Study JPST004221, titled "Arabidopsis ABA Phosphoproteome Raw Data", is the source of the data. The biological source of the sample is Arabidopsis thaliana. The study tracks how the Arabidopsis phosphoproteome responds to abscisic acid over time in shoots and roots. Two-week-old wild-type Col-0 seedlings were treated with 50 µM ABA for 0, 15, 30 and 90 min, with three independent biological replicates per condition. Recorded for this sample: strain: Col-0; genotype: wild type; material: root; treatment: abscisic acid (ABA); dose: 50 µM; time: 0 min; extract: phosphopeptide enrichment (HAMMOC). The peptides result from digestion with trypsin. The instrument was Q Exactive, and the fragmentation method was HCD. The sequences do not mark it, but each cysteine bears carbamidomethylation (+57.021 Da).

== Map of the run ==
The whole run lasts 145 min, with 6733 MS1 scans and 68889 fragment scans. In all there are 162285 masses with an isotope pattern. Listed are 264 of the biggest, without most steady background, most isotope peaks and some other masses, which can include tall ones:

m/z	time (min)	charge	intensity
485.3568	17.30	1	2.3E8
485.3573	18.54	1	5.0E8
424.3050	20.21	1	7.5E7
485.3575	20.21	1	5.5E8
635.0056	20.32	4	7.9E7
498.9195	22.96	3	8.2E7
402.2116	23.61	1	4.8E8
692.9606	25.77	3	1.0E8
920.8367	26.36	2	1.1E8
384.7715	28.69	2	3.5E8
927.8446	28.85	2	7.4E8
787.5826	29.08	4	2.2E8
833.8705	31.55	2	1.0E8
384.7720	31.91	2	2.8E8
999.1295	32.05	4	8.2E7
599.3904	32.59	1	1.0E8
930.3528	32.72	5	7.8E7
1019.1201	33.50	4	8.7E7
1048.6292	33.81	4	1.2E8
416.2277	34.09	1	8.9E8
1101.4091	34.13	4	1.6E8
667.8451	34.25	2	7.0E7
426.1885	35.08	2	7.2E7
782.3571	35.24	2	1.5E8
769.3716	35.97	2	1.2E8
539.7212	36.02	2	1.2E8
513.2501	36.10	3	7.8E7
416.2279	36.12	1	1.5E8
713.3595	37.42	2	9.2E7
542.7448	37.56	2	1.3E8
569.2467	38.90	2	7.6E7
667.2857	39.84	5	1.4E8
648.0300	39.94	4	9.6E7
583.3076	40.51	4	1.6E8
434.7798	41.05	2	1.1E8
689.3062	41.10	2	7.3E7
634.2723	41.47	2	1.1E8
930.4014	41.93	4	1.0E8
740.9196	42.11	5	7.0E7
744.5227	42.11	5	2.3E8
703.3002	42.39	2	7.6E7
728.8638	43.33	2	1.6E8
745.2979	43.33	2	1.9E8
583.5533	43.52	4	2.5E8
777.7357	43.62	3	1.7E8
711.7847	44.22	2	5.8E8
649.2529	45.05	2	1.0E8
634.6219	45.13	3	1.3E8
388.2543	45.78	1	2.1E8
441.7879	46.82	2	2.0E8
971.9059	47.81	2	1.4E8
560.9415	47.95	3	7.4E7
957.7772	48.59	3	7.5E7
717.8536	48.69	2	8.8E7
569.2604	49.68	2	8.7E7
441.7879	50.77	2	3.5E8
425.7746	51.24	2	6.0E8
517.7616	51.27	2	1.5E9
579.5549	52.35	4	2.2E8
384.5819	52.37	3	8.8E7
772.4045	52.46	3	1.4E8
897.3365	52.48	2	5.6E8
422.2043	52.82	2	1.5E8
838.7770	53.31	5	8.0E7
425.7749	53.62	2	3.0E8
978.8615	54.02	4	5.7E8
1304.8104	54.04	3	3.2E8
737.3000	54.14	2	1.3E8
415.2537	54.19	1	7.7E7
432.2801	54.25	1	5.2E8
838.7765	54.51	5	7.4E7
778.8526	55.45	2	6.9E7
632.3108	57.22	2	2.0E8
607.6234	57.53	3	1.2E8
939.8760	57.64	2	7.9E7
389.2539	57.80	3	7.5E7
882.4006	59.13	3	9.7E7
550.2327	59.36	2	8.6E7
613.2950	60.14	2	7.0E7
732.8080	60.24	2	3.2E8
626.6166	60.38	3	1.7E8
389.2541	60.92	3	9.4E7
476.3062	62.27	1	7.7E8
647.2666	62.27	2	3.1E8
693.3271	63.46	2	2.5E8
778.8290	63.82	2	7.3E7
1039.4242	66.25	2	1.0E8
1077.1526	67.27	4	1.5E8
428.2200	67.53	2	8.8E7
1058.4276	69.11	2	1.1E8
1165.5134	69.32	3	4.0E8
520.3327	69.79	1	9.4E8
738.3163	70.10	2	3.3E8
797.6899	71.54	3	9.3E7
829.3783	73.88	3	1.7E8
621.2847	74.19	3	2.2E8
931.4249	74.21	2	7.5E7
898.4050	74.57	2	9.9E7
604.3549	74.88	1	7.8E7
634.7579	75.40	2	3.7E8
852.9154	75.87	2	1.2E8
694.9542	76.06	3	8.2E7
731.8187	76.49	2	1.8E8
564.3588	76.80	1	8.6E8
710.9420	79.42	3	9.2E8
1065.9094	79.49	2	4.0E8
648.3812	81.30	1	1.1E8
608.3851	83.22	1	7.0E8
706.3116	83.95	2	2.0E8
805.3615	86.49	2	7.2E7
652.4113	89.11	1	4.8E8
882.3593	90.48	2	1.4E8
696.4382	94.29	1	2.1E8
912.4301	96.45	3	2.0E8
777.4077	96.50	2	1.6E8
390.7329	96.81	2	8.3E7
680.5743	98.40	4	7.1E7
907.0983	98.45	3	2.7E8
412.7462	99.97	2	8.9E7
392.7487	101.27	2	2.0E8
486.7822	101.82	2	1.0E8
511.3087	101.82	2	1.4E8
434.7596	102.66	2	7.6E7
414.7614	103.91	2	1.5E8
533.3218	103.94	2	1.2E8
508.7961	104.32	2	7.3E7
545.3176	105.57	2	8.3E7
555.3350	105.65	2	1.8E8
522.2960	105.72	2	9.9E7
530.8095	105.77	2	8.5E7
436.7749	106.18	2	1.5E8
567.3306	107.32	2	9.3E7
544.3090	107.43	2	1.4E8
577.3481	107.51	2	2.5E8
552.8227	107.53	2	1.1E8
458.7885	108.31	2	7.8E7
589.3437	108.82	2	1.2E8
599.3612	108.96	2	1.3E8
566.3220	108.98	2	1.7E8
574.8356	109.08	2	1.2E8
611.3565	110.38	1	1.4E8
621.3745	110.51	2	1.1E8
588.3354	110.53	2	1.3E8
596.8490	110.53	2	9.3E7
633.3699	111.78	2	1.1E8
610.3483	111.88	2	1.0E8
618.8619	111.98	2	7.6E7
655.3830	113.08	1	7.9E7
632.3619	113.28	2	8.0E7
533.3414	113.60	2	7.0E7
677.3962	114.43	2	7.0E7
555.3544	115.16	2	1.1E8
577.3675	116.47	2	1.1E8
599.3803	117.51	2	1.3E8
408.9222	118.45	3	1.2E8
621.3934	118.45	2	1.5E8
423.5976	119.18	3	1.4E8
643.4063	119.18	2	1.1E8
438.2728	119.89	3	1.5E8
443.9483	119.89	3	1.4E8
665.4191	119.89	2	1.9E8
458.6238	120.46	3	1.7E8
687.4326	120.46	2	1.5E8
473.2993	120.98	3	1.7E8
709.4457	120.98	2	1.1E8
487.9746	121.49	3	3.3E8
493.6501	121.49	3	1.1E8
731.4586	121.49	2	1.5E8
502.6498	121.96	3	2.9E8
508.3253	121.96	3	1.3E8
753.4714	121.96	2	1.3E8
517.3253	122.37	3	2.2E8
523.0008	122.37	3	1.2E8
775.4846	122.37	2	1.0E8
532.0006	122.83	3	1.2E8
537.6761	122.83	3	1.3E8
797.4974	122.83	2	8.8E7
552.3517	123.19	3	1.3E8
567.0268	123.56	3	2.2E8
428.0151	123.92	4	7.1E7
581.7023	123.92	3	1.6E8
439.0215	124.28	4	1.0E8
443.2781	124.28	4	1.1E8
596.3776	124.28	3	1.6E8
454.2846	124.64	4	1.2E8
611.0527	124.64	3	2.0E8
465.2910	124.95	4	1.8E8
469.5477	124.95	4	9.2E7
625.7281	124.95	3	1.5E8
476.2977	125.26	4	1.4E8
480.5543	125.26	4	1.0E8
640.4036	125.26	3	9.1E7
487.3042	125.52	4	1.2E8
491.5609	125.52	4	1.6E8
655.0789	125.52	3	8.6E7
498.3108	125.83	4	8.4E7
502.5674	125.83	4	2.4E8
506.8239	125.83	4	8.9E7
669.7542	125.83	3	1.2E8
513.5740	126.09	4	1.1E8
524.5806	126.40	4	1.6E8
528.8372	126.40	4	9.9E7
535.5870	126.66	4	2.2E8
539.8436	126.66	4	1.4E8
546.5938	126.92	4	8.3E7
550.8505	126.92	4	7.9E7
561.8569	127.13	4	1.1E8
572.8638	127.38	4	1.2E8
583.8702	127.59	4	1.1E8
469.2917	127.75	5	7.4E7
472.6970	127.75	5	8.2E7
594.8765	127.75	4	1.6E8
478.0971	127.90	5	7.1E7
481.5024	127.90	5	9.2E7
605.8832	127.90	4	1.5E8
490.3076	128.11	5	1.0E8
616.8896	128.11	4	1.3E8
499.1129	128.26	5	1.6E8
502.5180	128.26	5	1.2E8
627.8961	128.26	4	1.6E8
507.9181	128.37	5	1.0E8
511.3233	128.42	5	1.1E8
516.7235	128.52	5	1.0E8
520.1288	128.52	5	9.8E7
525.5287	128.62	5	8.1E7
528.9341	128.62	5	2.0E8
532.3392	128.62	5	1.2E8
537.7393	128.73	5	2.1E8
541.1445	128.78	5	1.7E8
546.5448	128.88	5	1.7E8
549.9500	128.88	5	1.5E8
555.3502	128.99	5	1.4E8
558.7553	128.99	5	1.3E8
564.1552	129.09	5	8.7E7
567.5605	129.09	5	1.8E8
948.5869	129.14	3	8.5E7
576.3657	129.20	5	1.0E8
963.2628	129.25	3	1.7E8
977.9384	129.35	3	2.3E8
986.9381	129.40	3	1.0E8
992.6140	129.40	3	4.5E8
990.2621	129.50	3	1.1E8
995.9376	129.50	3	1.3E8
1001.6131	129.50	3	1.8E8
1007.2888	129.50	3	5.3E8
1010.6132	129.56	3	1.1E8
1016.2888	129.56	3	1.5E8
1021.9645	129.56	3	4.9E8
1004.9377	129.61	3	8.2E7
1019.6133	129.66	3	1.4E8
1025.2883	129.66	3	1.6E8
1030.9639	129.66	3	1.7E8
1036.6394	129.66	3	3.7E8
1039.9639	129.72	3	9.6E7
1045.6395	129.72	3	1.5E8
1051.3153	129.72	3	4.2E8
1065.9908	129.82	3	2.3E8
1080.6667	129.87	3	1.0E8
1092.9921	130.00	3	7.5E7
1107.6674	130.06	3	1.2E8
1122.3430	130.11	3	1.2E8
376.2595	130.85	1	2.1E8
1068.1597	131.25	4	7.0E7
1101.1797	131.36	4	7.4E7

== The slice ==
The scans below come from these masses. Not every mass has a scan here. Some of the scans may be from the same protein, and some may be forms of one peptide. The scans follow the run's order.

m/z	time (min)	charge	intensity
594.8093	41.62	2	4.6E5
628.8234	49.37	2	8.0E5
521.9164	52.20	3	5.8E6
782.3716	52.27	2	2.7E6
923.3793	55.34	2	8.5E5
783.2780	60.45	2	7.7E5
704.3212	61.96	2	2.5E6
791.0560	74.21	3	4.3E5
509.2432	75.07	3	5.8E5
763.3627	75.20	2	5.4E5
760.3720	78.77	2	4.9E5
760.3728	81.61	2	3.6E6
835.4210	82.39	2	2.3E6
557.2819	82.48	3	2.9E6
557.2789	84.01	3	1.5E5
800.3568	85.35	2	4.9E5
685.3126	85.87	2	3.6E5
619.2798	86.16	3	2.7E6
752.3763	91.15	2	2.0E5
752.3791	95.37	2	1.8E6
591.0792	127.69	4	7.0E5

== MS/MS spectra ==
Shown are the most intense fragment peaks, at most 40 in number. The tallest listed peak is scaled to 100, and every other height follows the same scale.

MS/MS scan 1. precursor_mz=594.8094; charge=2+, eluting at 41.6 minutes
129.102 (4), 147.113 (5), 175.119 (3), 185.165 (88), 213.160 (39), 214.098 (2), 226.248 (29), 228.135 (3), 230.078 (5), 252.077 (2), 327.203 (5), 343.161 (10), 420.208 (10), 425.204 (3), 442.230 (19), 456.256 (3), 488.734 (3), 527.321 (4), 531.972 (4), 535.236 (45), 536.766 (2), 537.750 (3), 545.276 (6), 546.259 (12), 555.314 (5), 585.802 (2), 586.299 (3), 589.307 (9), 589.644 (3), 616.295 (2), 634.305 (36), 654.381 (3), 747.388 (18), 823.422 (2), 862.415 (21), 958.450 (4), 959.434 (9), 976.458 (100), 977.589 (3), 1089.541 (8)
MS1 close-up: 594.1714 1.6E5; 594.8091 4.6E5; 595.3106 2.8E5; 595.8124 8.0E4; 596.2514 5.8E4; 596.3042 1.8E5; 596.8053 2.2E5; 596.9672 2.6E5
ID: VINDLVN[+0.9840]GSEK
Confidence in the match: 0.99
Protein: Peroxidase 30 (PER30, Q9LSY7)
Peak identities: 147.11 = y1; 420.21 = y4; 535.24 = y5; 634.31 = y6; 747.39 = y7; 862.42 = y8; 976.46 = y9; 488.73 = y9^2; 1089.54 = y10; 545.28 = y10^2; 213.16 = b2; 327.20 = b3; 442.23 = b4; 555.31 = b5; 654.38 = b6; 129.10 = y1-H2O; 616.30 = y6-H2O; 958.45 = y9-H2O; 959.43 = y9-NH3; 536.77 = y10-NH3^2; 425.20 = b4-NH3; 185.17 = a2; 527.32 = a5; 585.80 = precursor-H2O^2; 586.30 = precursor-NH3^2; 228.14 = internal-IN; 230.08 = internal-ND; 343.16 = internal-IND

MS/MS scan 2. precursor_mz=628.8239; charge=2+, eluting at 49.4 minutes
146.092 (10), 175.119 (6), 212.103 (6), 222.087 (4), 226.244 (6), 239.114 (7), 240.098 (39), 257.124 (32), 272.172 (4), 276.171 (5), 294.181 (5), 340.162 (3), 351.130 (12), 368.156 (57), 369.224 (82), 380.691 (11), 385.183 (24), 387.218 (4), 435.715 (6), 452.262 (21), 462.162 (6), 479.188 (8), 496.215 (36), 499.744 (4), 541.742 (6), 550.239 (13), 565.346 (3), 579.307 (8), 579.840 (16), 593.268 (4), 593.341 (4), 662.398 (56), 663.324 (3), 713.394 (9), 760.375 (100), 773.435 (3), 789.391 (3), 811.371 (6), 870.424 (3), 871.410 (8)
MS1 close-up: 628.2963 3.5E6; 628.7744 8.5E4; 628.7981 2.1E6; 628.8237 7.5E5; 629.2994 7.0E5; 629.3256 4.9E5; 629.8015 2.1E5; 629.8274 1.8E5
ID: VAFKPT[+79.9663]STIGR
Confidence in the match: 0.35
Competing matches: VAFKPTS[+79.9663]TIGR 0.25; GGQQRGGGRGGGGR 0.10; VAFKPTST[+79.9663]IGR 0.10
Protein: Chorismate synthase, chloroplastic (EMB1144, P57720), if the peptide is right
Peak identities (best match): 175.12 = y1; 272.17 = b5^2; 811.37 = b7; 713.39 = b7-H3PO4; 579.84 = precursor-H3PO4^2

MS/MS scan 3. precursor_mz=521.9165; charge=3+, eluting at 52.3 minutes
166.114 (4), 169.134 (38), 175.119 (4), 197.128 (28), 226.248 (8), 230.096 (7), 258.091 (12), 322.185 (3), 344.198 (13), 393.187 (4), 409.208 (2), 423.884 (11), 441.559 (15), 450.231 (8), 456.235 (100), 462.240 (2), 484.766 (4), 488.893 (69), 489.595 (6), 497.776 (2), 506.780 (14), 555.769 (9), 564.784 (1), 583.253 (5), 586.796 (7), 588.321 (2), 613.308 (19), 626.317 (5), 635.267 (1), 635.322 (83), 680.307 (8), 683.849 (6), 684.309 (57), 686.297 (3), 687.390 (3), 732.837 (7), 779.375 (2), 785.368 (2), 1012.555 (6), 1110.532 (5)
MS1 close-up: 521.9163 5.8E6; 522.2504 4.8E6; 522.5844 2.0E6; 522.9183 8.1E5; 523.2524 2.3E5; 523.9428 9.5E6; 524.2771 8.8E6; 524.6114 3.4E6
ID: VPPCPLDVS[+79.9663]TSRR
Confidence in the match: 0.45
Competing matches: VPPCPLDVSTS[+79.9663]RR 0.40; VPPCPLDVST[+79.9663]SRR 0.15
These differ only in where the modification sits.
Protein: PLAC8 family protein (AN1_LOCUS12417, A0A5S9XAY0)
Peak identities (best match): 175.12 = y1; 166.11 = y2^2; 686.30 = y5; 785.37 = y6; 393.19 = y6^2; 1110.53 = y9; 555.77 = y9^2; 684.31 = y11^2; 732.84 = y12^2; 488.89 = y12^3; 197.13 = b2; 779.38 = b7; 588.32 = y5-H3PO4; 687.39 = y6-H3PO4; 344.20 = y6-H3PO4^2; 1012.56 = y9-H3PO4; 506.78 = y9-H3PO4^2; 586.80 = y10-H3PO4^2; 635.32 = y11-H3PO4^2; 683.85 = y12-H3PO4^2; 169.13 = a2; 230.10 = internal-PC-CO; 258.09 = internal-PC; 583.25 = internal-PCPLD; 680.31 = internal-PPCPLD

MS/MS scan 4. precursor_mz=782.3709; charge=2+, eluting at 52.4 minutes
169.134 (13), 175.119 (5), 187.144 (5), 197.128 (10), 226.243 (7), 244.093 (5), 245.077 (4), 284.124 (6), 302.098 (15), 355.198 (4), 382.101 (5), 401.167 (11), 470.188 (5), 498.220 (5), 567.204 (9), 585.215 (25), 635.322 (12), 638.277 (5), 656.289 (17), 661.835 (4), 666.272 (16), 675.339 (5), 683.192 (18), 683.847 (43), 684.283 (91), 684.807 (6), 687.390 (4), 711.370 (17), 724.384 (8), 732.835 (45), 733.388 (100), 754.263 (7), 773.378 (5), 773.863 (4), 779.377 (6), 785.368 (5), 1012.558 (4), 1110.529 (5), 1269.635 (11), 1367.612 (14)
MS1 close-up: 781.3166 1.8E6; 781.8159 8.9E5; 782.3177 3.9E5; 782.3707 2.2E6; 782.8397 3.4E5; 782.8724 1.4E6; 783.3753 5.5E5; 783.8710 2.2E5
ID: VPPCPLDVSTS[+79.9663]RR
Confidence in the match: 0.65
Competing matches: VPPCPLDVS[+79.9663]TSRR 0.20; VPPCPLDVST[+79.9663]SRR 0.10
These differ only in where the modification sits.
Protein: PLAC8 family protein (AN1_LOCUS12417, A0A5S9XAY0)
Peak identities (best match): 175.12 = y1; 498.22 = y3; 785.37 = y6; 1110.53 = y9; 1367.61 = y11; 732.84 = y12^2; 197.13 = b2; 779.38 = b7; 687.39 = y6-H3PO4; 1012.56 = y9-H3PO4; 1269.64 = y11-H3PO4; 635.32 = y11-H3PO4^2; 683.85 = y12-H3PO4^2; 169.13 = a2; 733.39 = precursor-H3PO4^2; 773.86 = precursor-NH3^2

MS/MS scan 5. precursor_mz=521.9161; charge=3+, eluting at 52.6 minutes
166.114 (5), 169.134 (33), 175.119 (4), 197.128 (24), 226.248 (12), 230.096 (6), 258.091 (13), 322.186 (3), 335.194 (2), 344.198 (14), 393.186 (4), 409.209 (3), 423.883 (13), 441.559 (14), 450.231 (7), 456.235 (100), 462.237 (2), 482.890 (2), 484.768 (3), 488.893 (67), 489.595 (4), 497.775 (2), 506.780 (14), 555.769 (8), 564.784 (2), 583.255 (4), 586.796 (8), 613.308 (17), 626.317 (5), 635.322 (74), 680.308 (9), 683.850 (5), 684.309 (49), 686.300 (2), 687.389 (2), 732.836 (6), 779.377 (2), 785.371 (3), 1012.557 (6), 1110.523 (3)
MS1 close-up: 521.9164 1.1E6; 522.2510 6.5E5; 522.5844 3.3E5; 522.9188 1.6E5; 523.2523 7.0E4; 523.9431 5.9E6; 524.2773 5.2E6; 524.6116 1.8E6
ID: VPPCPLDVS[+79.9663]TSRR
Confidence in the match: 0.50
Competing matches: VPPCPLDVSTS[+79.9663]RR 0.30; VPPCPLDVST[+79.9663]SRR 0.15
These differ only in where the modification sits.
Protein: PLAC8 family protein (AN1_LOCUS12417, A0A5S9XAY0)
Peak identities (best match): 175.12 = y1; 166.11 = y2^2; 686.30 = y5; 785.37 = y6; 393.19 = y6^2; 1110.52 = y9; 555.77 = y9^2; 684.31 = y11^2; 732.84 = y12^2; 488.89 = y12^3; 197.13 = b2; 779.38 = b7; 687.39 = y6-H3PO4; 344.20 = y6-H3PO4^2; 1012.56 = y9-H3PO4; 506.78 = y9-H3PO4^2; 586.80 = y10-H3PO4^2; 635.32 = y11-H3PO4^2; 683.85 = y12-H3PO4^2; 169.13 = a2; 230.10 = internal-PC-CO; 258.09 = internal-PC; 583.26 = internal-PCPLD; 680.31 = internal-PPCPLD

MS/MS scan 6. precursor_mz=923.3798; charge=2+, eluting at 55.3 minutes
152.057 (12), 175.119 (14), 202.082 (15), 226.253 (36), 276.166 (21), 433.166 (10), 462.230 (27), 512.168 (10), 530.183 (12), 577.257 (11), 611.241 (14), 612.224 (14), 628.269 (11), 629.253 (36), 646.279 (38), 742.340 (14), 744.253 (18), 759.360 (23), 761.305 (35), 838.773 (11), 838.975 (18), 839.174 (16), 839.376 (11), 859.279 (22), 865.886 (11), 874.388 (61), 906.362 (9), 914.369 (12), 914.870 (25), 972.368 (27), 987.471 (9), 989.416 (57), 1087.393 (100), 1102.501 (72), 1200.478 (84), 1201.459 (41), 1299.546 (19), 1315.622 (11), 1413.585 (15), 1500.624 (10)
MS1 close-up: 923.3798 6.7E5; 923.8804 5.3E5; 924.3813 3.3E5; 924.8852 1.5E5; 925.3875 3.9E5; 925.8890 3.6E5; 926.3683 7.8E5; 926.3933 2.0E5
ID: GSSNSNVIDLDS[+79.9663]DGETR
Confidence in the match: 0.99
Protein: E3 ubiquitin-protein ligase RDUF1 (RDUF1, Q9SNB6)
Peak identities: 175.12 = y1; 276.17 = y2; 462.23 = y4; 577.26 = y5; 744.25 = y6; 859.28 = y7; 972.37 = y8; 1087.39 = y9; 1200.48 = y10; 1299.55 = y11; 1413.59 = y12; 1500.62 = y13; 433.17 = b5; 646.28 = b7; 759.36 = b8; 874.39 = b9; 987.47 = b10; 1102.50 = b11; 761.31 = y7-H3PO4; 989.42 = y9-H3PO4; 1315.62 = y12-H3PO4; 530.18 = b6-NH3; 628.27 = b7-H2O; 629.25 = b7-NH3; 742.34 = b8-NH3; 914.37 = precursor-H2O^2; 914.87 = precursor-NH3^2; 202.08 = internal-SN

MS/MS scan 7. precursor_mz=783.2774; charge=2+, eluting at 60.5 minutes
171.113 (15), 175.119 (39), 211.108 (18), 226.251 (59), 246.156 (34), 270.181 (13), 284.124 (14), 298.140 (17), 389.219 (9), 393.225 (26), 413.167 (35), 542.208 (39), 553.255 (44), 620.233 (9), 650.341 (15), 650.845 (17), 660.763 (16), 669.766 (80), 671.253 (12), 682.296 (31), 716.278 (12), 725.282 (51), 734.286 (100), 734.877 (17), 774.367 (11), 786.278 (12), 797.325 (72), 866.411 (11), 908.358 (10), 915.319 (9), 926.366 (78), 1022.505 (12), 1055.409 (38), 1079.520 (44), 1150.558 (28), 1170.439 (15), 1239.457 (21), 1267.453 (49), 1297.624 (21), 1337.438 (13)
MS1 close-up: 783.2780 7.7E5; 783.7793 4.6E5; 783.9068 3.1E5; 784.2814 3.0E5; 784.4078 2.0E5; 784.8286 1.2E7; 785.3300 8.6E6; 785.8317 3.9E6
ID: [+42.0106]-SVS[+79.9663]DEEDECFAR
Confidence in the match: 0.98
Protein: F-box protein SKIP31 (SKIP31, Q9FHK0)
Peak identities: 175.12 = y1; 246.16 = y2; 393.23 = y3; 553.26 = y4; 682.30 = y5; 797.33 = y6; 926.37 = y7; 1055.41 = y8; 1170.44 = y9; 1337.44 = y10; 908.36 = y7-H2O; 1239.46 = y10-H3PO4; 620.23 = y10-H3PO4^2; 669.77 = y11-H3PO4^2; 211.11 = b2-H2O; 298.14 = b3-H3PO4; 413.17 = b4-H3PO4; 542.21 = b5-H3PO4; 671.25 = b6-H3PO4; 786.28 = b7-H3PO4; 915.32 = b8-H3PO4; 734.29 = precursor-H3PO4^2

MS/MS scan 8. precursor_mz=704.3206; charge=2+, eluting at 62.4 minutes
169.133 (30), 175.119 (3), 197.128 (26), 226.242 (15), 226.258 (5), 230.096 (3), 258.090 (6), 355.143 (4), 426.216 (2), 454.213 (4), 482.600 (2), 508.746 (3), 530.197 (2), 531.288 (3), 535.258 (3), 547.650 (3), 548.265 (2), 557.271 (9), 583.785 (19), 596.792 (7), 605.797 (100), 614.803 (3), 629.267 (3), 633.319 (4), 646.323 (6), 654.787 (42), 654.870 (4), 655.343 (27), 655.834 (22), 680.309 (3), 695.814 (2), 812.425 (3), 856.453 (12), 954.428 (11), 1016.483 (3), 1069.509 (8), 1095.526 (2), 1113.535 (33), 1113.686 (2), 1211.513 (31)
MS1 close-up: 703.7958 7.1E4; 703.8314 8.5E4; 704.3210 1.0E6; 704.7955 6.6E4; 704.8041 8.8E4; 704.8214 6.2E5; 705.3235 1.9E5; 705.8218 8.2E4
ID: VPPCPLDVSTS[+79.9663]R
Confidence in the match: 0.45
Competing matches: VPPCPLDVS[+79.9663]TSR 0.35; VPPCPLDVST[+79.9663]SR 0.20
These differ only in where the modification sits.
Protein: PLAC8 family protein (AN1_LOCUS12417, A0A5S9XAY0)
Peak identities (best match): 175.12 = y1; 530.20 = y4; 629.27 = y5; 954.43 = y8; 1211.51 = y10; 654.79 = y11^2; 197.13 = b2; 454.21 = b4; 531.29 = y5-H3PO4; 856.45 = y8-H3PO4; 1016.48 = y9-H3PO4; 508.75 = y9-H3PO4^2; 1113.54 = y10-H3PO4; 557.27 = y10-H3PO4^2; 605.80 = y11-H3PO4^2; 169.13 = a2; 426.22 = a4; 695.81 = precursor-NH3^2; 230.10 = internal-PC-CO; 258.09 = internal-PC; 355.14 = internal-PPC; 680.31 = internal-PPCPLD

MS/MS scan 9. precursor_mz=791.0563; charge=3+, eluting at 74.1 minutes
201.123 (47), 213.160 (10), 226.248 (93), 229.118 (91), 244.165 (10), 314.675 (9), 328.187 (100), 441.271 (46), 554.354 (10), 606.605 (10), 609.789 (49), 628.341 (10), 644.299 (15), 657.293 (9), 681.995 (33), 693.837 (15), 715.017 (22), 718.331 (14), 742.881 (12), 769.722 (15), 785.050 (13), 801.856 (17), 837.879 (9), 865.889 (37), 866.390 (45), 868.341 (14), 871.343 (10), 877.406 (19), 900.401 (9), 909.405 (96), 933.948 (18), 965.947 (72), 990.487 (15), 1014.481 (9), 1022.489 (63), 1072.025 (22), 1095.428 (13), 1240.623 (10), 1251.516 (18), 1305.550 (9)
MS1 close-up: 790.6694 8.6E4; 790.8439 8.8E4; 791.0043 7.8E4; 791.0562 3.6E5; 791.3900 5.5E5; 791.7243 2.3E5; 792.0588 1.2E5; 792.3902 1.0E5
ID: DLVLLSGAHTIGVSHCSSM[+15.9949]NTR
Confidence in the match: 0.90
Protein: Peroxidase 30 (PER30, Q9LSY7)
Peak identities: 871.34 = y7; 1095.43 = y9; 1251.52 = y11; 801.86 = y14^2; 865.89 = y16^2; 909.41 = y17^2; 965.95 = y18^2; 1022.49 = y19^2; 682.00 = y19^3; 1072.03 = y20^2; 715.02 = y20^3; 229.12 = b2; 328.19 = b3; 441.27 = b4; 554.35 = b5; 877.41 = y17-CH4SO^2; 900.40 = y17-H2O^2; 933.95 = y18-CH4SO^2; 990.49 = y19-CH4SO^2; 201.12 = a2; 769.72 = precursor-CH4SO^3; 785.05 = precursor-H2O^3; 213.16 = internal-LV; 866.39 = y16^2 13C

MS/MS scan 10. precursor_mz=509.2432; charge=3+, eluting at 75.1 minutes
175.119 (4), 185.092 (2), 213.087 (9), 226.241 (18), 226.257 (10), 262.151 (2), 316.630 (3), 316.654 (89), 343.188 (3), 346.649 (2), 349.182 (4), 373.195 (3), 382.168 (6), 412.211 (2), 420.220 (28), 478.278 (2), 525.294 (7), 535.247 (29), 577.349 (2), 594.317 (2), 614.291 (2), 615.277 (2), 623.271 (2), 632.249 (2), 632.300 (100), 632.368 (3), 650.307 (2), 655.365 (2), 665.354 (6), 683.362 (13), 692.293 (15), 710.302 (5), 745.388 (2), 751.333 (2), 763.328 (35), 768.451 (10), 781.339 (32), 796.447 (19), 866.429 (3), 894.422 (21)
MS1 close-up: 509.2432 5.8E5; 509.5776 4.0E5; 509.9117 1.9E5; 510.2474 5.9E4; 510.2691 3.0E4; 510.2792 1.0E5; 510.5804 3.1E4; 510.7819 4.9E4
ID: RWS[+79.9663]ISALPDASSR
Confidence in the match: 0.99
Protein: PLAC8 family protein (AN1_LOCUS12417, A0A5S9XAY0)
Peak identities: 175.12 = y1; 262.15 = y2; 349.18 = y3; 420.22 = y4; 535.25 = y5; 632.30 = y6; 316.65 = y6^2; 745.39 = y7; 373.20 = y7^2; 343.19 = b2; 623.27 = b4; 710.30 = b5; 781.34 = b6; 894.42 = b7; 614.29 = y6-H2O; 615.28 = y6-NH3; 412.21 = b3-H3PO4; 525.29 = b4-H3PO4; 692.29 = b5-H2O; 346.65 = b5-H2O^2; 683.36 = b6-H3PO4; 763.33 = b6-H2O; 382.17 = b6-H2O^2; 796.45 = b7-H3PO4; 866.43 = a7; 185.09 = internal-PD-CO; 213.09 = internal-PD

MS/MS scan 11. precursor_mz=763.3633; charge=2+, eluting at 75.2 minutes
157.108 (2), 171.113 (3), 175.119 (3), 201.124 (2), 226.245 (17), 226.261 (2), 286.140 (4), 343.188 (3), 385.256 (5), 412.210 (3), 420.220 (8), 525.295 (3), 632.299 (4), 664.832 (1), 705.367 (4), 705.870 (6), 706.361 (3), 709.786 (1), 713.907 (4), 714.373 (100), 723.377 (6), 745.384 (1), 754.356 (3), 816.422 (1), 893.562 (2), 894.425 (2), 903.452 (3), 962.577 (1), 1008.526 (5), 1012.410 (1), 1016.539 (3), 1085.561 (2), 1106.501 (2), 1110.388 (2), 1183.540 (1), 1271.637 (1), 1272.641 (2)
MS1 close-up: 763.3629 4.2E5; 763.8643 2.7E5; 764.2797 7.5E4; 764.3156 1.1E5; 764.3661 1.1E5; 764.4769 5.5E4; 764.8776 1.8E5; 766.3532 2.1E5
The same neutral mass as scan 10, in a different charge state and at about the same time. The peaks in common include that scan's b2, b7, y1, y4, y6 and y7.
ID: RWS[+79.9663]ISALPDASSR
Confidence in the match: 0.99
Protein: PLAC8 family protein (AN1_LOCUS12417, A0A5S9XAY0)
Peak identities: 175.12 = y1; 420.22 = y4; 632.30 = y6; 745.38 = y7; 816.42 = y8; 903.45 = y9; 1016.54 = y10; 1183.54 = y11; 343.19 = b2; 894.43 = b7; 1106.50 = b9; 157.11 = y1-H2O; 1085.56 = y11-H3PO4; 1271.64 = y12-H3PO4; 412.21 = b3-H3PO4; 525.30 = b4-H3PO4; 1008.53 = b9-H3PO4; 714.37 = precursor-H3PO4^2; 754.36 = precursor-H2O^2; 201.12 = internal-IS; 1272.64 = y12-H3PO4 13C

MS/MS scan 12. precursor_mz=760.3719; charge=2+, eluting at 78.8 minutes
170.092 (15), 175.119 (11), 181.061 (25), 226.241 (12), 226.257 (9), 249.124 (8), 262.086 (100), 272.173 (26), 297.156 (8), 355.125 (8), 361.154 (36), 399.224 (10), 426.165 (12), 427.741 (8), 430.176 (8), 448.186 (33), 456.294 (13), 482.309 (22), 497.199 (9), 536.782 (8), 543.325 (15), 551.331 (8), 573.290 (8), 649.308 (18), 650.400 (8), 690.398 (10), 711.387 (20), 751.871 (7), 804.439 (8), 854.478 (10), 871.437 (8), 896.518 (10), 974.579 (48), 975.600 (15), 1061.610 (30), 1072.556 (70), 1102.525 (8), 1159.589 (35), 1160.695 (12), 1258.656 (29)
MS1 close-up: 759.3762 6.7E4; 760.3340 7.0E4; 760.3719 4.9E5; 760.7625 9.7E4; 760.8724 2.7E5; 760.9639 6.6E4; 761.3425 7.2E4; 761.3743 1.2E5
ID: NM[+15.9949]VSPNLVS[+79.9663]PLPR
Confidence in the match: 0.99
Protein: PLAC8 family protein (AN1_LOCUS12417, A0A5S9XAY0)
Peak identities: 175.12 = y1; 272.17 = y2; 482.31 = y4; 649.31 = y5; 1072.56 = y9; 536.78 = y9^2; 1159.59 = y10; 1258.66 = y11; 262.09 = b2; 361.15 = b3; 448.19 = b4; 871.44 = b8; 551.33 = y5-H3PO4; 650.40 = y6-H3PO4; 974.58 = y9-H3PO4; 1061.61 = y10-H3PO4; 297.16 = b3-CH4SO; 430.18 = b4-H2O; 711.39 = precursor-H3PO4^2

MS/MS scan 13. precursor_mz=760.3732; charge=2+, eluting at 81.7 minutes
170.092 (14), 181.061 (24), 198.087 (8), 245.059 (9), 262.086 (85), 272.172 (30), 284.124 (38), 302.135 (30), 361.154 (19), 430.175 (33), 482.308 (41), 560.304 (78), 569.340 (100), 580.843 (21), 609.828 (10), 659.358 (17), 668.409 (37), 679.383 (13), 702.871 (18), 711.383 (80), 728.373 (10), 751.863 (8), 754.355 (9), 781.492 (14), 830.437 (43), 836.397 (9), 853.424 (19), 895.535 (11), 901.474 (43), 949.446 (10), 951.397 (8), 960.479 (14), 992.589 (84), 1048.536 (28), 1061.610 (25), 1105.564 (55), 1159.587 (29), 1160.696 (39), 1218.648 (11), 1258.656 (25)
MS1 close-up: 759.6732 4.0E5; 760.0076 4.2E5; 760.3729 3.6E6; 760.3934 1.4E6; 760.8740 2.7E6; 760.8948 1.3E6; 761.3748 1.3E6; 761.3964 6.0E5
The same precursor as scan 12, but 3 min later. A modification may sit on another residue here, which would move the fragments between the two sites. Shared peaks include that scan's b2, b3, y2, y4, y10 and y11.
ID: NM[+15.9949]VS[+79.9663]PNLVSPLPR
Confidence in the match: 0.99
Protein: PLAC8 family protein (AN1_LOCUS12417, A0A5S9XAY0)
Peak identities: 272.17 = y2; 482.31 = y4; 569.34 = y5; 668.41 = y6; 781.49 = y7; 895.54 = y8; 992.59 = y9; 1159.59 = y10; 1258.66 = y11; 262.09 = b2; 361.15 = b3; 951.40 = b8; 1061.61 = y10-H3PO4; 580.84 = y11-H3PO4^2; 198.09 = b2-CH4SO; 245.06 = b2-NH3; 430.18 = b4-H3PO4; 754.36 = b7-H3PO4; 853.42 = b8-H3PO4; 711.38 = precursor-H3PO4^2; 728.37 = precursor-CH4SO^2; 751.86 = precursor-NH3^2

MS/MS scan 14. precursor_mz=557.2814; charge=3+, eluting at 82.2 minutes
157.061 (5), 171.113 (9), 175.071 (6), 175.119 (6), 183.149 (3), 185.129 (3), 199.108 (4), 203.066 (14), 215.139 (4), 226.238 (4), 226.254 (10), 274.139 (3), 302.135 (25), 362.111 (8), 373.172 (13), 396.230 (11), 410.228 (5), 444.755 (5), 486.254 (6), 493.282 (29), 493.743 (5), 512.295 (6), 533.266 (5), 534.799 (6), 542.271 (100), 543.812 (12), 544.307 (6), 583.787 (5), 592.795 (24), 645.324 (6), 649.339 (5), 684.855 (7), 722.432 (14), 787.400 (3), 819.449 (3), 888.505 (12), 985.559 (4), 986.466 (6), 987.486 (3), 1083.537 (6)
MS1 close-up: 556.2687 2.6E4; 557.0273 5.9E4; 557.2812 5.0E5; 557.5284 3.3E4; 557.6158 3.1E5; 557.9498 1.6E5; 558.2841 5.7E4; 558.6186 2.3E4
ID: SDVALTPPS[+79.9663]PLSIHR
Confidence in the match: 0.99
Protein: PLAC8 family protein (AN1_LOCUS12417, A0A5S9XAY0)
Peak identities: 175.12 = y1; 512.30 = y4; 722.43 = y6; 493.74 = y8^2; 1083.54 = y9; 542.27 = y9^2; 592.80 = y10^2; 649.34 = y11^2; 684.86 = y12^2; 203.07 = b2; 302.14 = b3; 373.17 = b4; 486.25 = b5; 396.23 = y7-H3PO4^2; 888.51 = y8-H3PO4; 444.76 = y8-H3PO4^2; 985.56 = y9-H3PO4; 493.28 = y9-H3PO4^2; 533.27 = y9-H2O^2; 543.81 = y10-H3PO4^2; 583.79 = y10-H2O^2; 175.07 = a2; 274.14 = a3; 171.11 = internal-VA; 185.13 = internal-AL; 199.11 = internal-TP; 215.14 = internal-LT; 362.11 = internal-PPS[+79.9663]

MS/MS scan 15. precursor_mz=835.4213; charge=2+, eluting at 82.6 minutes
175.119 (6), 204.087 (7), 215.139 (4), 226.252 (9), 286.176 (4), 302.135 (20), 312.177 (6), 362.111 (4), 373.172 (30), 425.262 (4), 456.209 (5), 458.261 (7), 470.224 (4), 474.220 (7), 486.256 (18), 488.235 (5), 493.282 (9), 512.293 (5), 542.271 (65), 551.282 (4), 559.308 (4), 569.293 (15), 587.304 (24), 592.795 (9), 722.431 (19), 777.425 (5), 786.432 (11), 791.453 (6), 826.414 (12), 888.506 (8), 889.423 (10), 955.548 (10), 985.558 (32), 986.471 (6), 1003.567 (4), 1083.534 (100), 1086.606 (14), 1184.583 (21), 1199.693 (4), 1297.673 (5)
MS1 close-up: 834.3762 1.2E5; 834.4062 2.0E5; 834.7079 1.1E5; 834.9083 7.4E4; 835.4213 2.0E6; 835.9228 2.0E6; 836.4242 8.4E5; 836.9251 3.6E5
Same neutral mass as scan 14, in a different charge state and at about the same time. Shared peaks include scan 14's b4, b5, y1, y4, y6, y9, y9^2 and y10^2.
ID: SDVALTPPS[+79.9663]PLSIHR
Confidence in the match: 0.99
Protein: PLAC8 family protein (AN1_LOCUS12417, A0A5S9XAY0)
Peak identities: 175.12 = y1; 312.18 = y2; 425.26 = y3; 512.29 = y4; 722.43 = y6; 889.42 = y7; 1083.53 = y9; 542.27 = y9^2; 1184.58 = y10; 592.80 = y10^2; 1297.67 = y11; 302.14 = b3; 373.17 = b4; 486.26 = b5; 587.30 = b6; 791.45 = y7-H3PO4; 888.51 = y8-H3PO4; 985.56 = y9-H3PO4; 493.28 = y9-H3PO4^2; 1086.61 = y10-H3PO4; 1199.69 = y11-H3PO4; 569.29 = b6-H2O; 458.26 = a5; 559.31 = a6; 786.43 = precursor-H3PO4^2; 826.41 = precursor-H2O^2; 215.14 = internal-LT; 286.18 = internal-ALT; 362.11 = internal-PPS[+79.9663]

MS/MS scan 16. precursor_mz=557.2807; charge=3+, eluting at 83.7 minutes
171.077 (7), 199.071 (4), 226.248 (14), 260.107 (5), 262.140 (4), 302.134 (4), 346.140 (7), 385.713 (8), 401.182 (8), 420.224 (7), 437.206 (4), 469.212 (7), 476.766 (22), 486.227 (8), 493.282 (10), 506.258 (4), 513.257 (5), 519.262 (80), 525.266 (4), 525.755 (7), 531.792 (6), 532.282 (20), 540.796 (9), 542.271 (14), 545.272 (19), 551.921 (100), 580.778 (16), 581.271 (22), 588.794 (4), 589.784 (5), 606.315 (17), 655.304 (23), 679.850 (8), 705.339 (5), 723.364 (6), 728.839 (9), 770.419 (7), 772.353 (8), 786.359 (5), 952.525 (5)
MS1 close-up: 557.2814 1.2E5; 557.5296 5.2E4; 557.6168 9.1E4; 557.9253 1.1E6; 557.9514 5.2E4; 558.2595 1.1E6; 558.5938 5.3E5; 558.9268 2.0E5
ID: SDVALTPPSPLS[+79.9663]IHR
Confidence in the match: 0.45
Competing matches: SDVALTPPS[+79.9663]PLSIHR 0.15
These differ only in where the modification sits.
Protein: PLAC8 family protein (AN1_LOCUS12417, A0A5S9XAY0), if the peptide is right
Peak identities (best match): 705.34 = y5; 542.27 = y9^2; 302.13 = b3; 493.28 = y9-H3PO4^2

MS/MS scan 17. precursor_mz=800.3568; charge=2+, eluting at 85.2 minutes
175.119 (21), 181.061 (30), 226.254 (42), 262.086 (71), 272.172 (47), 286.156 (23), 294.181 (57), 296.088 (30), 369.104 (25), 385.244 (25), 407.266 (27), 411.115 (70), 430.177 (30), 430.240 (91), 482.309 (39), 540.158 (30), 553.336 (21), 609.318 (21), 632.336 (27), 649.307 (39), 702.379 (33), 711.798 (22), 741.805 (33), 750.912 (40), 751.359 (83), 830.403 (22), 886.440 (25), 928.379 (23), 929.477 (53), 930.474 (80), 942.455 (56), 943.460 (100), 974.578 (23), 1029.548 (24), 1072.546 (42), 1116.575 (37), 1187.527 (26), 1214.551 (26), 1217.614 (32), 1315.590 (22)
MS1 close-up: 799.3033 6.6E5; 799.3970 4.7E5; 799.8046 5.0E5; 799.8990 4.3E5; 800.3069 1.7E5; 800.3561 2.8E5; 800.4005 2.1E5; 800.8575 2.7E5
Against scan 13, the neutral mass is about 79.97 Da heavier. Recurring here: that scan's b2, y2 and y4. Moved by the same mass: scan 13's y5 to 649.31, y9 to 1072.55.
ID: NM[+15.9949]VS[+79.9663]PNLVS[+79.9663]PLPR
Confidence in the match: 0.99
Protein: PLAC8 family protein (AN1_LOCUS12417, A0A5S9XAY0)
Peak identities: 175.12 = y1; 272.17 = y2; 482.31 = y4; 649.31 = y5; 1072.55 = y9; 262.09 = b2; 974.58 = y9-H3PO4; 430.18 = b4-H3PO4; 751.36 = precursor-H3PO4^2

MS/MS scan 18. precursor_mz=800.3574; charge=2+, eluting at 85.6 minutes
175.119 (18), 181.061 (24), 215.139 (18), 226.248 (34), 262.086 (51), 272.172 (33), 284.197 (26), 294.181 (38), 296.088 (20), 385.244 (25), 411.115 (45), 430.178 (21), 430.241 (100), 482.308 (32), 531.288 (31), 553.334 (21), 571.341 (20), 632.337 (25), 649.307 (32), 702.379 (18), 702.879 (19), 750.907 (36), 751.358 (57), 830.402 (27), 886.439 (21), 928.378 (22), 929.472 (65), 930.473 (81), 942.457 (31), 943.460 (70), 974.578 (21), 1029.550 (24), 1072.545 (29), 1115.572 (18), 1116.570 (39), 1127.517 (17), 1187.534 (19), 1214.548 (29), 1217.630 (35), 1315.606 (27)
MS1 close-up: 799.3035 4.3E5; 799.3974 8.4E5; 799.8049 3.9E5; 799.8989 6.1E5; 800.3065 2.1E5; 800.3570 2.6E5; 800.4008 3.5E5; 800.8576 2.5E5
The same precursor as scan 17 and at about the same time. The peaks in common include scan 17's b2, y1, y2, y4, y5 and y9.
ID: NM[+15.9949]VS[+79.9663]PNLVS[+79.9663]PLPR
Confidence in the match: 0.99
Protein: PLAC8 family protein (AN1_LOCUS12417, A0A5S9XAY0)
Peak identities: 175.12 = y1; 272.17 = y2; 482.31 = y4; 649.31 = y5; 1072.55 = y9; 262.09 = b2; 974.58 = y9-H3PO4; 430.18 = b4-H3PO4; 751.36 = precursor-H3PO4^2

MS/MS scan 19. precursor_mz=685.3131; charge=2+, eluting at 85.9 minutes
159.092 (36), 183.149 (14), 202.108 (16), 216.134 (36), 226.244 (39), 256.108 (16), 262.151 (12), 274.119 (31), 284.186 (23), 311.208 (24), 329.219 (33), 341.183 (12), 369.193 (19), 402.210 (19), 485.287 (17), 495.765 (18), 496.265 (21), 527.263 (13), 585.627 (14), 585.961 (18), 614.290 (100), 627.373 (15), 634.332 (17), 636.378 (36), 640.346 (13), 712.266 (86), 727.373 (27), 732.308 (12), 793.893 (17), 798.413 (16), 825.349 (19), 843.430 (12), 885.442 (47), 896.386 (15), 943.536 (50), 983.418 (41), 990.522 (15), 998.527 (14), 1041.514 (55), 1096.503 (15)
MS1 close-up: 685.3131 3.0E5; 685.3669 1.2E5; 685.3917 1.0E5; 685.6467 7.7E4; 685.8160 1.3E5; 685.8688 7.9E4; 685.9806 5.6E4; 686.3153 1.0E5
ID: WSISALPDAS[+79.9663]SR
Confidence in the match: 0.90
Competing matches: WSISALPDASS[+79.9663]R 0.05
These differ only in where the modification sits.
Protein: PLAC8 family protein (AN1_LOCUS12417, A0A5S9XAY0)
Peak identities (best match): 262.15 = y2; 712.27 = y6; 825.35 = y7; 896.39 = y8; 983.42 = y9; 1096.50 = y10; 274.12 = b2; 402.21 = y4-H3PO4; 614.29 = y6-H3PO4; 727.37 = y7-H3PO4; 798.41 = y8-H3PO4; 885.44 = y9-H3PO4; 998.53 = y10-H3PO4; 256.11 = b2-H2O; 369.19 = b3-H2O; 527.26 = b5-H2O; 640.35 = b6-H2O; 159.09 = Imm-W

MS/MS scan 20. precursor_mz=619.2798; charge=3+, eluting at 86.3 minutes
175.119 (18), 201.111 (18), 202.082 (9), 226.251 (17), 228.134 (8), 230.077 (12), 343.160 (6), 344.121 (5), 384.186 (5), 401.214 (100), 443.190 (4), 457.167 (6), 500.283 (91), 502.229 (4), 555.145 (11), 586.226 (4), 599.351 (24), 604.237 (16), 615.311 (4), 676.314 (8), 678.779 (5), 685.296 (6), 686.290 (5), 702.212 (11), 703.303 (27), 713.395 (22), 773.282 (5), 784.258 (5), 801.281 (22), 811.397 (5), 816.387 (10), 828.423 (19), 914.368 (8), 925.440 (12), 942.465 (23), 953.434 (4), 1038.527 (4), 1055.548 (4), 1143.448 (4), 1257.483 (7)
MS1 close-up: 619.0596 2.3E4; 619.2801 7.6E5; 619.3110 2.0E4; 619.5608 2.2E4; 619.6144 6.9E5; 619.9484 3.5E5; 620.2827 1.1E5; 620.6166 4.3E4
ID: SNS[+79.9663]GEFVLNDNVVPER
Confidence in the match: 0.80
Competing matches: S[+79.9663]NSGEFVLNDNVVPER 0.15
These differ only in where the modification sits.
Protein: Alpha/beta-Hydrolases superfamily protein (At5g37710, F4K8L2)
Peak identities (best match): 175.12 = y1; 401.21 = y3; 201.11 = y3^2; 500.28 = y4; 599.35 = y5; 713.40 = y6; 828.42 = y7; 942.47 = y8; 1055.55 = y9; 202.08 = b2; 555.15 = b5; 702.21 = b6; 801.28 = b7; 914.37 = b8; 1257.48 = b11; 384.19 = y3-NH3; 811.40 = y7-NH3; 925.44 = y8-NH3; 1038.53 = y9-NH3; 457.17 = b5-H3PO4; 604.24 = b6-H3PO4; 703.30 = b7-H3PO4; 784.26 = b7-NH3; 816.39 = b8-H3PO4; 773.28 = a7; 228.13 = internal-LN; 230.08 = internal-ND; 343.16 = internal-LND; 344.12 = internal-NDN; 443.19 = internal-NDNV

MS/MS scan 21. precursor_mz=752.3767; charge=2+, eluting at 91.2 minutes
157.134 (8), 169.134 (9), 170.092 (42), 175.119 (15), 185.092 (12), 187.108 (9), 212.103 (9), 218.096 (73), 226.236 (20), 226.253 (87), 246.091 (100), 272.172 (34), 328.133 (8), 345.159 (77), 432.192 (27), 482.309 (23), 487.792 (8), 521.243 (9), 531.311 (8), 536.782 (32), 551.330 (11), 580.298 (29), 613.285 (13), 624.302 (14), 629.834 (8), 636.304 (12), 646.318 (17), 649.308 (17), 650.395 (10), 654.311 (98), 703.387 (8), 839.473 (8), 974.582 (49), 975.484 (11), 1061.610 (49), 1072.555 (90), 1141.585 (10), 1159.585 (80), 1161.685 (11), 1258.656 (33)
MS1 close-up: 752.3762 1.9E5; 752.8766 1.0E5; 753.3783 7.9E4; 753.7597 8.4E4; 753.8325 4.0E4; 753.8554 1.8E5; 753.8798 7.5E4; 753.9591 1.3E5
Compared with scan 12, this peptide measures about 15.99 Da lighter. The peaks in common include scan 12's y1, y2, y4, y5, y9, y9^2, y10 and y11. Moved by the same mass: that scan's b2 to 246.09, b3 to 345.16, b4 to 432.19.
ID: NMVSPNLVS[+79.9663]PLPR
Confidence in the match: 0.99
Protein: PLAC8 family protein (AN1_LOCUS12417, A0A5S9XAY0)
Peak identities: 175.12 = y1; 272.17 = y2; 482.31 = y4; 649.31 = y5; 1072.56 = y9; 536.78 = y9^2; 1159.59 = y10; 580.30 = y10^2; 1258.66 = y11; 629.83 = y11^2; 246.09 = b2; 345.16 = b3; 432.19 = b4; 551.33 = y5-H3PO4; 650.40 = y6-H3PO4; 974.58 = y9-H3PO4; 487.79 = y9-H3PO4^2; 1061.61 = y10-H3PO4; 1141.59 = y10-H2O; 531.31 = y10-H3PO4^2; 328.13 = b3-NH3; 218.10 = a2; 703.39 = precursor-H3PO4^2; 185.09 = internal-SP; 187.11 = internal-VS; 212.10 = internal-PN

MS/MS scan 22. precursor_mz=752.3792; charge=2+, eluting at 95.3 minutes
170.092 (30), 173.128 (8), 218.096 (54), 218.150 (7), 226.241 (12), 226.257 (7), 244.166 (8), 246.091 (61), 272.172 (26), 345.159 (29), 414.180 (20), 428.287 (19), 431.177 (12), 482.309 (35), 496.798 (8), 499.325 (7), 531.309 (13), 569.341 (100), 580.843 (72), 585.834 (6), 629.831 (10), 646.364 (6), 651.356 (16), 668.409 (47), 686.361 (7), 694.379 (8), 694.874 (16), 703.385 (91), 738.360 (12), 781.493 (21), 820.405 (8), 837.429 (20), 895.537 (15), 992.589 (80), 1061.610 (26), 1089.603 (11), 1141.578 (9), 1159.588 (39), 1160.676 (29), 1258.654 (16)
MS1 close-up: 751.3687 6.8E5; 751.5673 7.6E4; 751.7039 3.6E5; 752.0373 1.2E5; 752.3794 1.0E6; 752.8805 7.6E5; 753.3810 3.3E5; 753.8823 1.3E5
The same precursor as scan 21, but 4 min later. A modification may sit on another residue here, which would move the fragments between the two sites. Shared peaks include that scan's b2, b3, y2, y4, y10, y11 and y11^2.
ID: NMVS[+79.9663]PNLVSPLPR
Confidence in the match: 0.90
Protein: PLAC8 family protein (AN1_LOCUS12417, A0A5S9XAY0)
Peak identities: 272.17 = y2; 482.31 = y4; 569.34 = y5; 668.41 = y6; 781.49 = y7; 895.54 = y8; 992.59 = y9; 496.80 = y9^2; 1159.59 = y10; 1258.65 = y11; 629.83 = y11^2; 246.09 = b2; 345.16 = b3; 1061.61 = y10-H3PO4; 1141.58 = y10-H2O; 531.31 = y10-H3PO4^2; 1160.68 = y11-H3PO4; 580.84 = y11-H3PO4^2; 646.36 = y12-H3PO4^2; 414.18 = b4-H3PO4; 738.36 = b7-H3PO4; 837.43 = b8-H3PO4; 218.10 = a2; 703.39 = precursor-H3PO4^2

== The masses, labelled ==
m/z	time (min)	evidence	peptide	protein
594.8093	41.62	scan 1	VINDLVN[+0.9840]GSEK	PER30
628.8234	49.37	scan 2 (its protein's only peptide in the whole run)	VAFKPT[+79.9663]STIGR (only a guess)	EMB1144, if the peptide is right (rests on one peptide)
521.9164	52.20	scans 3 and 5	VPPCPLDVS[+79.9663]TSRR (site uncertain)	PLAC8 family protein (A0A5S9XAY0)
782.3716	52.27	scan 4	VPPCPLDVSTS[+79.9663]RR (site uncertain)	PLAC8 family protein (A0A5S9XAY0)
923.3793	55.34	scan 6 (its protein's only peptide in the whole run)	GSSNSNVIDLDS[+79.9663]DGETR	RDUF1 (rests on one peptide)
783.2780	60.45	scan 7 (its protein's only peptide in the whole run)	[+42.0106]-SVS[+79.9663]DEEDECFAR	SKIP31 (rests on one peptide)
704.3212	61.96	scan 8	VPPCPLDVSTS[+79.9663]R (site uncertain)	PLAC8 family protein (A0A5S9XAY0)
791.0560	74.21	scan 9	DLVLLSGAHTIGVSHCSSM[+15.9949]NTR	PER30
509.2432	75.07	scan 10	RWS[+79.9663]ISALPDASSR	PLAC8 family protein (A0A5S9XAY0)
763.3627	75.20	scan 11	RWS[+79.9663]ISALPDASSR	PLAC8 family protein (A0A5S9XAY0)
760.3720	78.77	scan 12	NM[+15.9949]VSPNLVS[+79.9663]PLPR	PLAC8 family protein (A0A5S9XAY0)
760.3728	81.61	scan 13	NM[+15.9949]VS[+79.9663]PNLVSPLPR	PLAC8 family protein (A0A5S9XAY0)
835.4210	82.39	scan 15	SDVALTPPS[+79.9663]PLSIHR	PLAC8 family protein (A0A5S9XAY0)
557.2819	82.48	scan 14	SDVALTPPS[+79.9663]PLSIHR	PLAC8 family protein (A0A5S9XAY0)
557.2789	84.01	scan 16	SDVALTPPSPLS[+79.9663]IHR (only a guess)	PLAC8 family protein (A0A5S9XAY0), if the peptide is right
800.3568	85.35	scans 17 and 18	NM[+15.9949]VS[+79.9663]PNLVS[+79.9663]PLPR	PLAC8 family protein (A0A5S9XAY0)
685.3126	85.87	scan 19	WSISALPDAS[+79.9663]SR (site uncertain)	PLAC8 family protein (A0A5S9XAY0)
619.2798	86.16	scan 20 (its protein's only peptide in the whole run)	SNS[+79.9663]GEFVLNDNVVPER (site uncertain)	Alpha/beta-Hydrolases superfamily protein (F4K8L2) (rests on one peptide)
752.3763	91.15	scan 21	NMVSPNLVS[+79.9663]PLPR	PLAC8 family protein (A0A5S9XAY0)
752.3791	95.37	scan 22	NMVS[+79.9663]PNLVSPLPR	PLAC8 family protein (A0A5S9XAY0)
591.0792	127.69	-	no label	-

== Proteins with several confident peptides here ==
- Scans 1 and 9: 2 peptides of Peroxidase 30 (PER30, Q9LSY7). These scans cover residues 186-207 and 284-294 of its 329 residues.
- Scans 3, 4, 5, 8, 10, 11, 12, 13, 14, 15, 17, 18, 19, 21 and 22: 6 peptides of PLAC8 family protein (AN1_LOCUS12417, A0A5S9XAY0). These scans cover residues 26-38, 48-60, 486-498 and 547-561 of its 563 residues. Scan 16 may belong here too.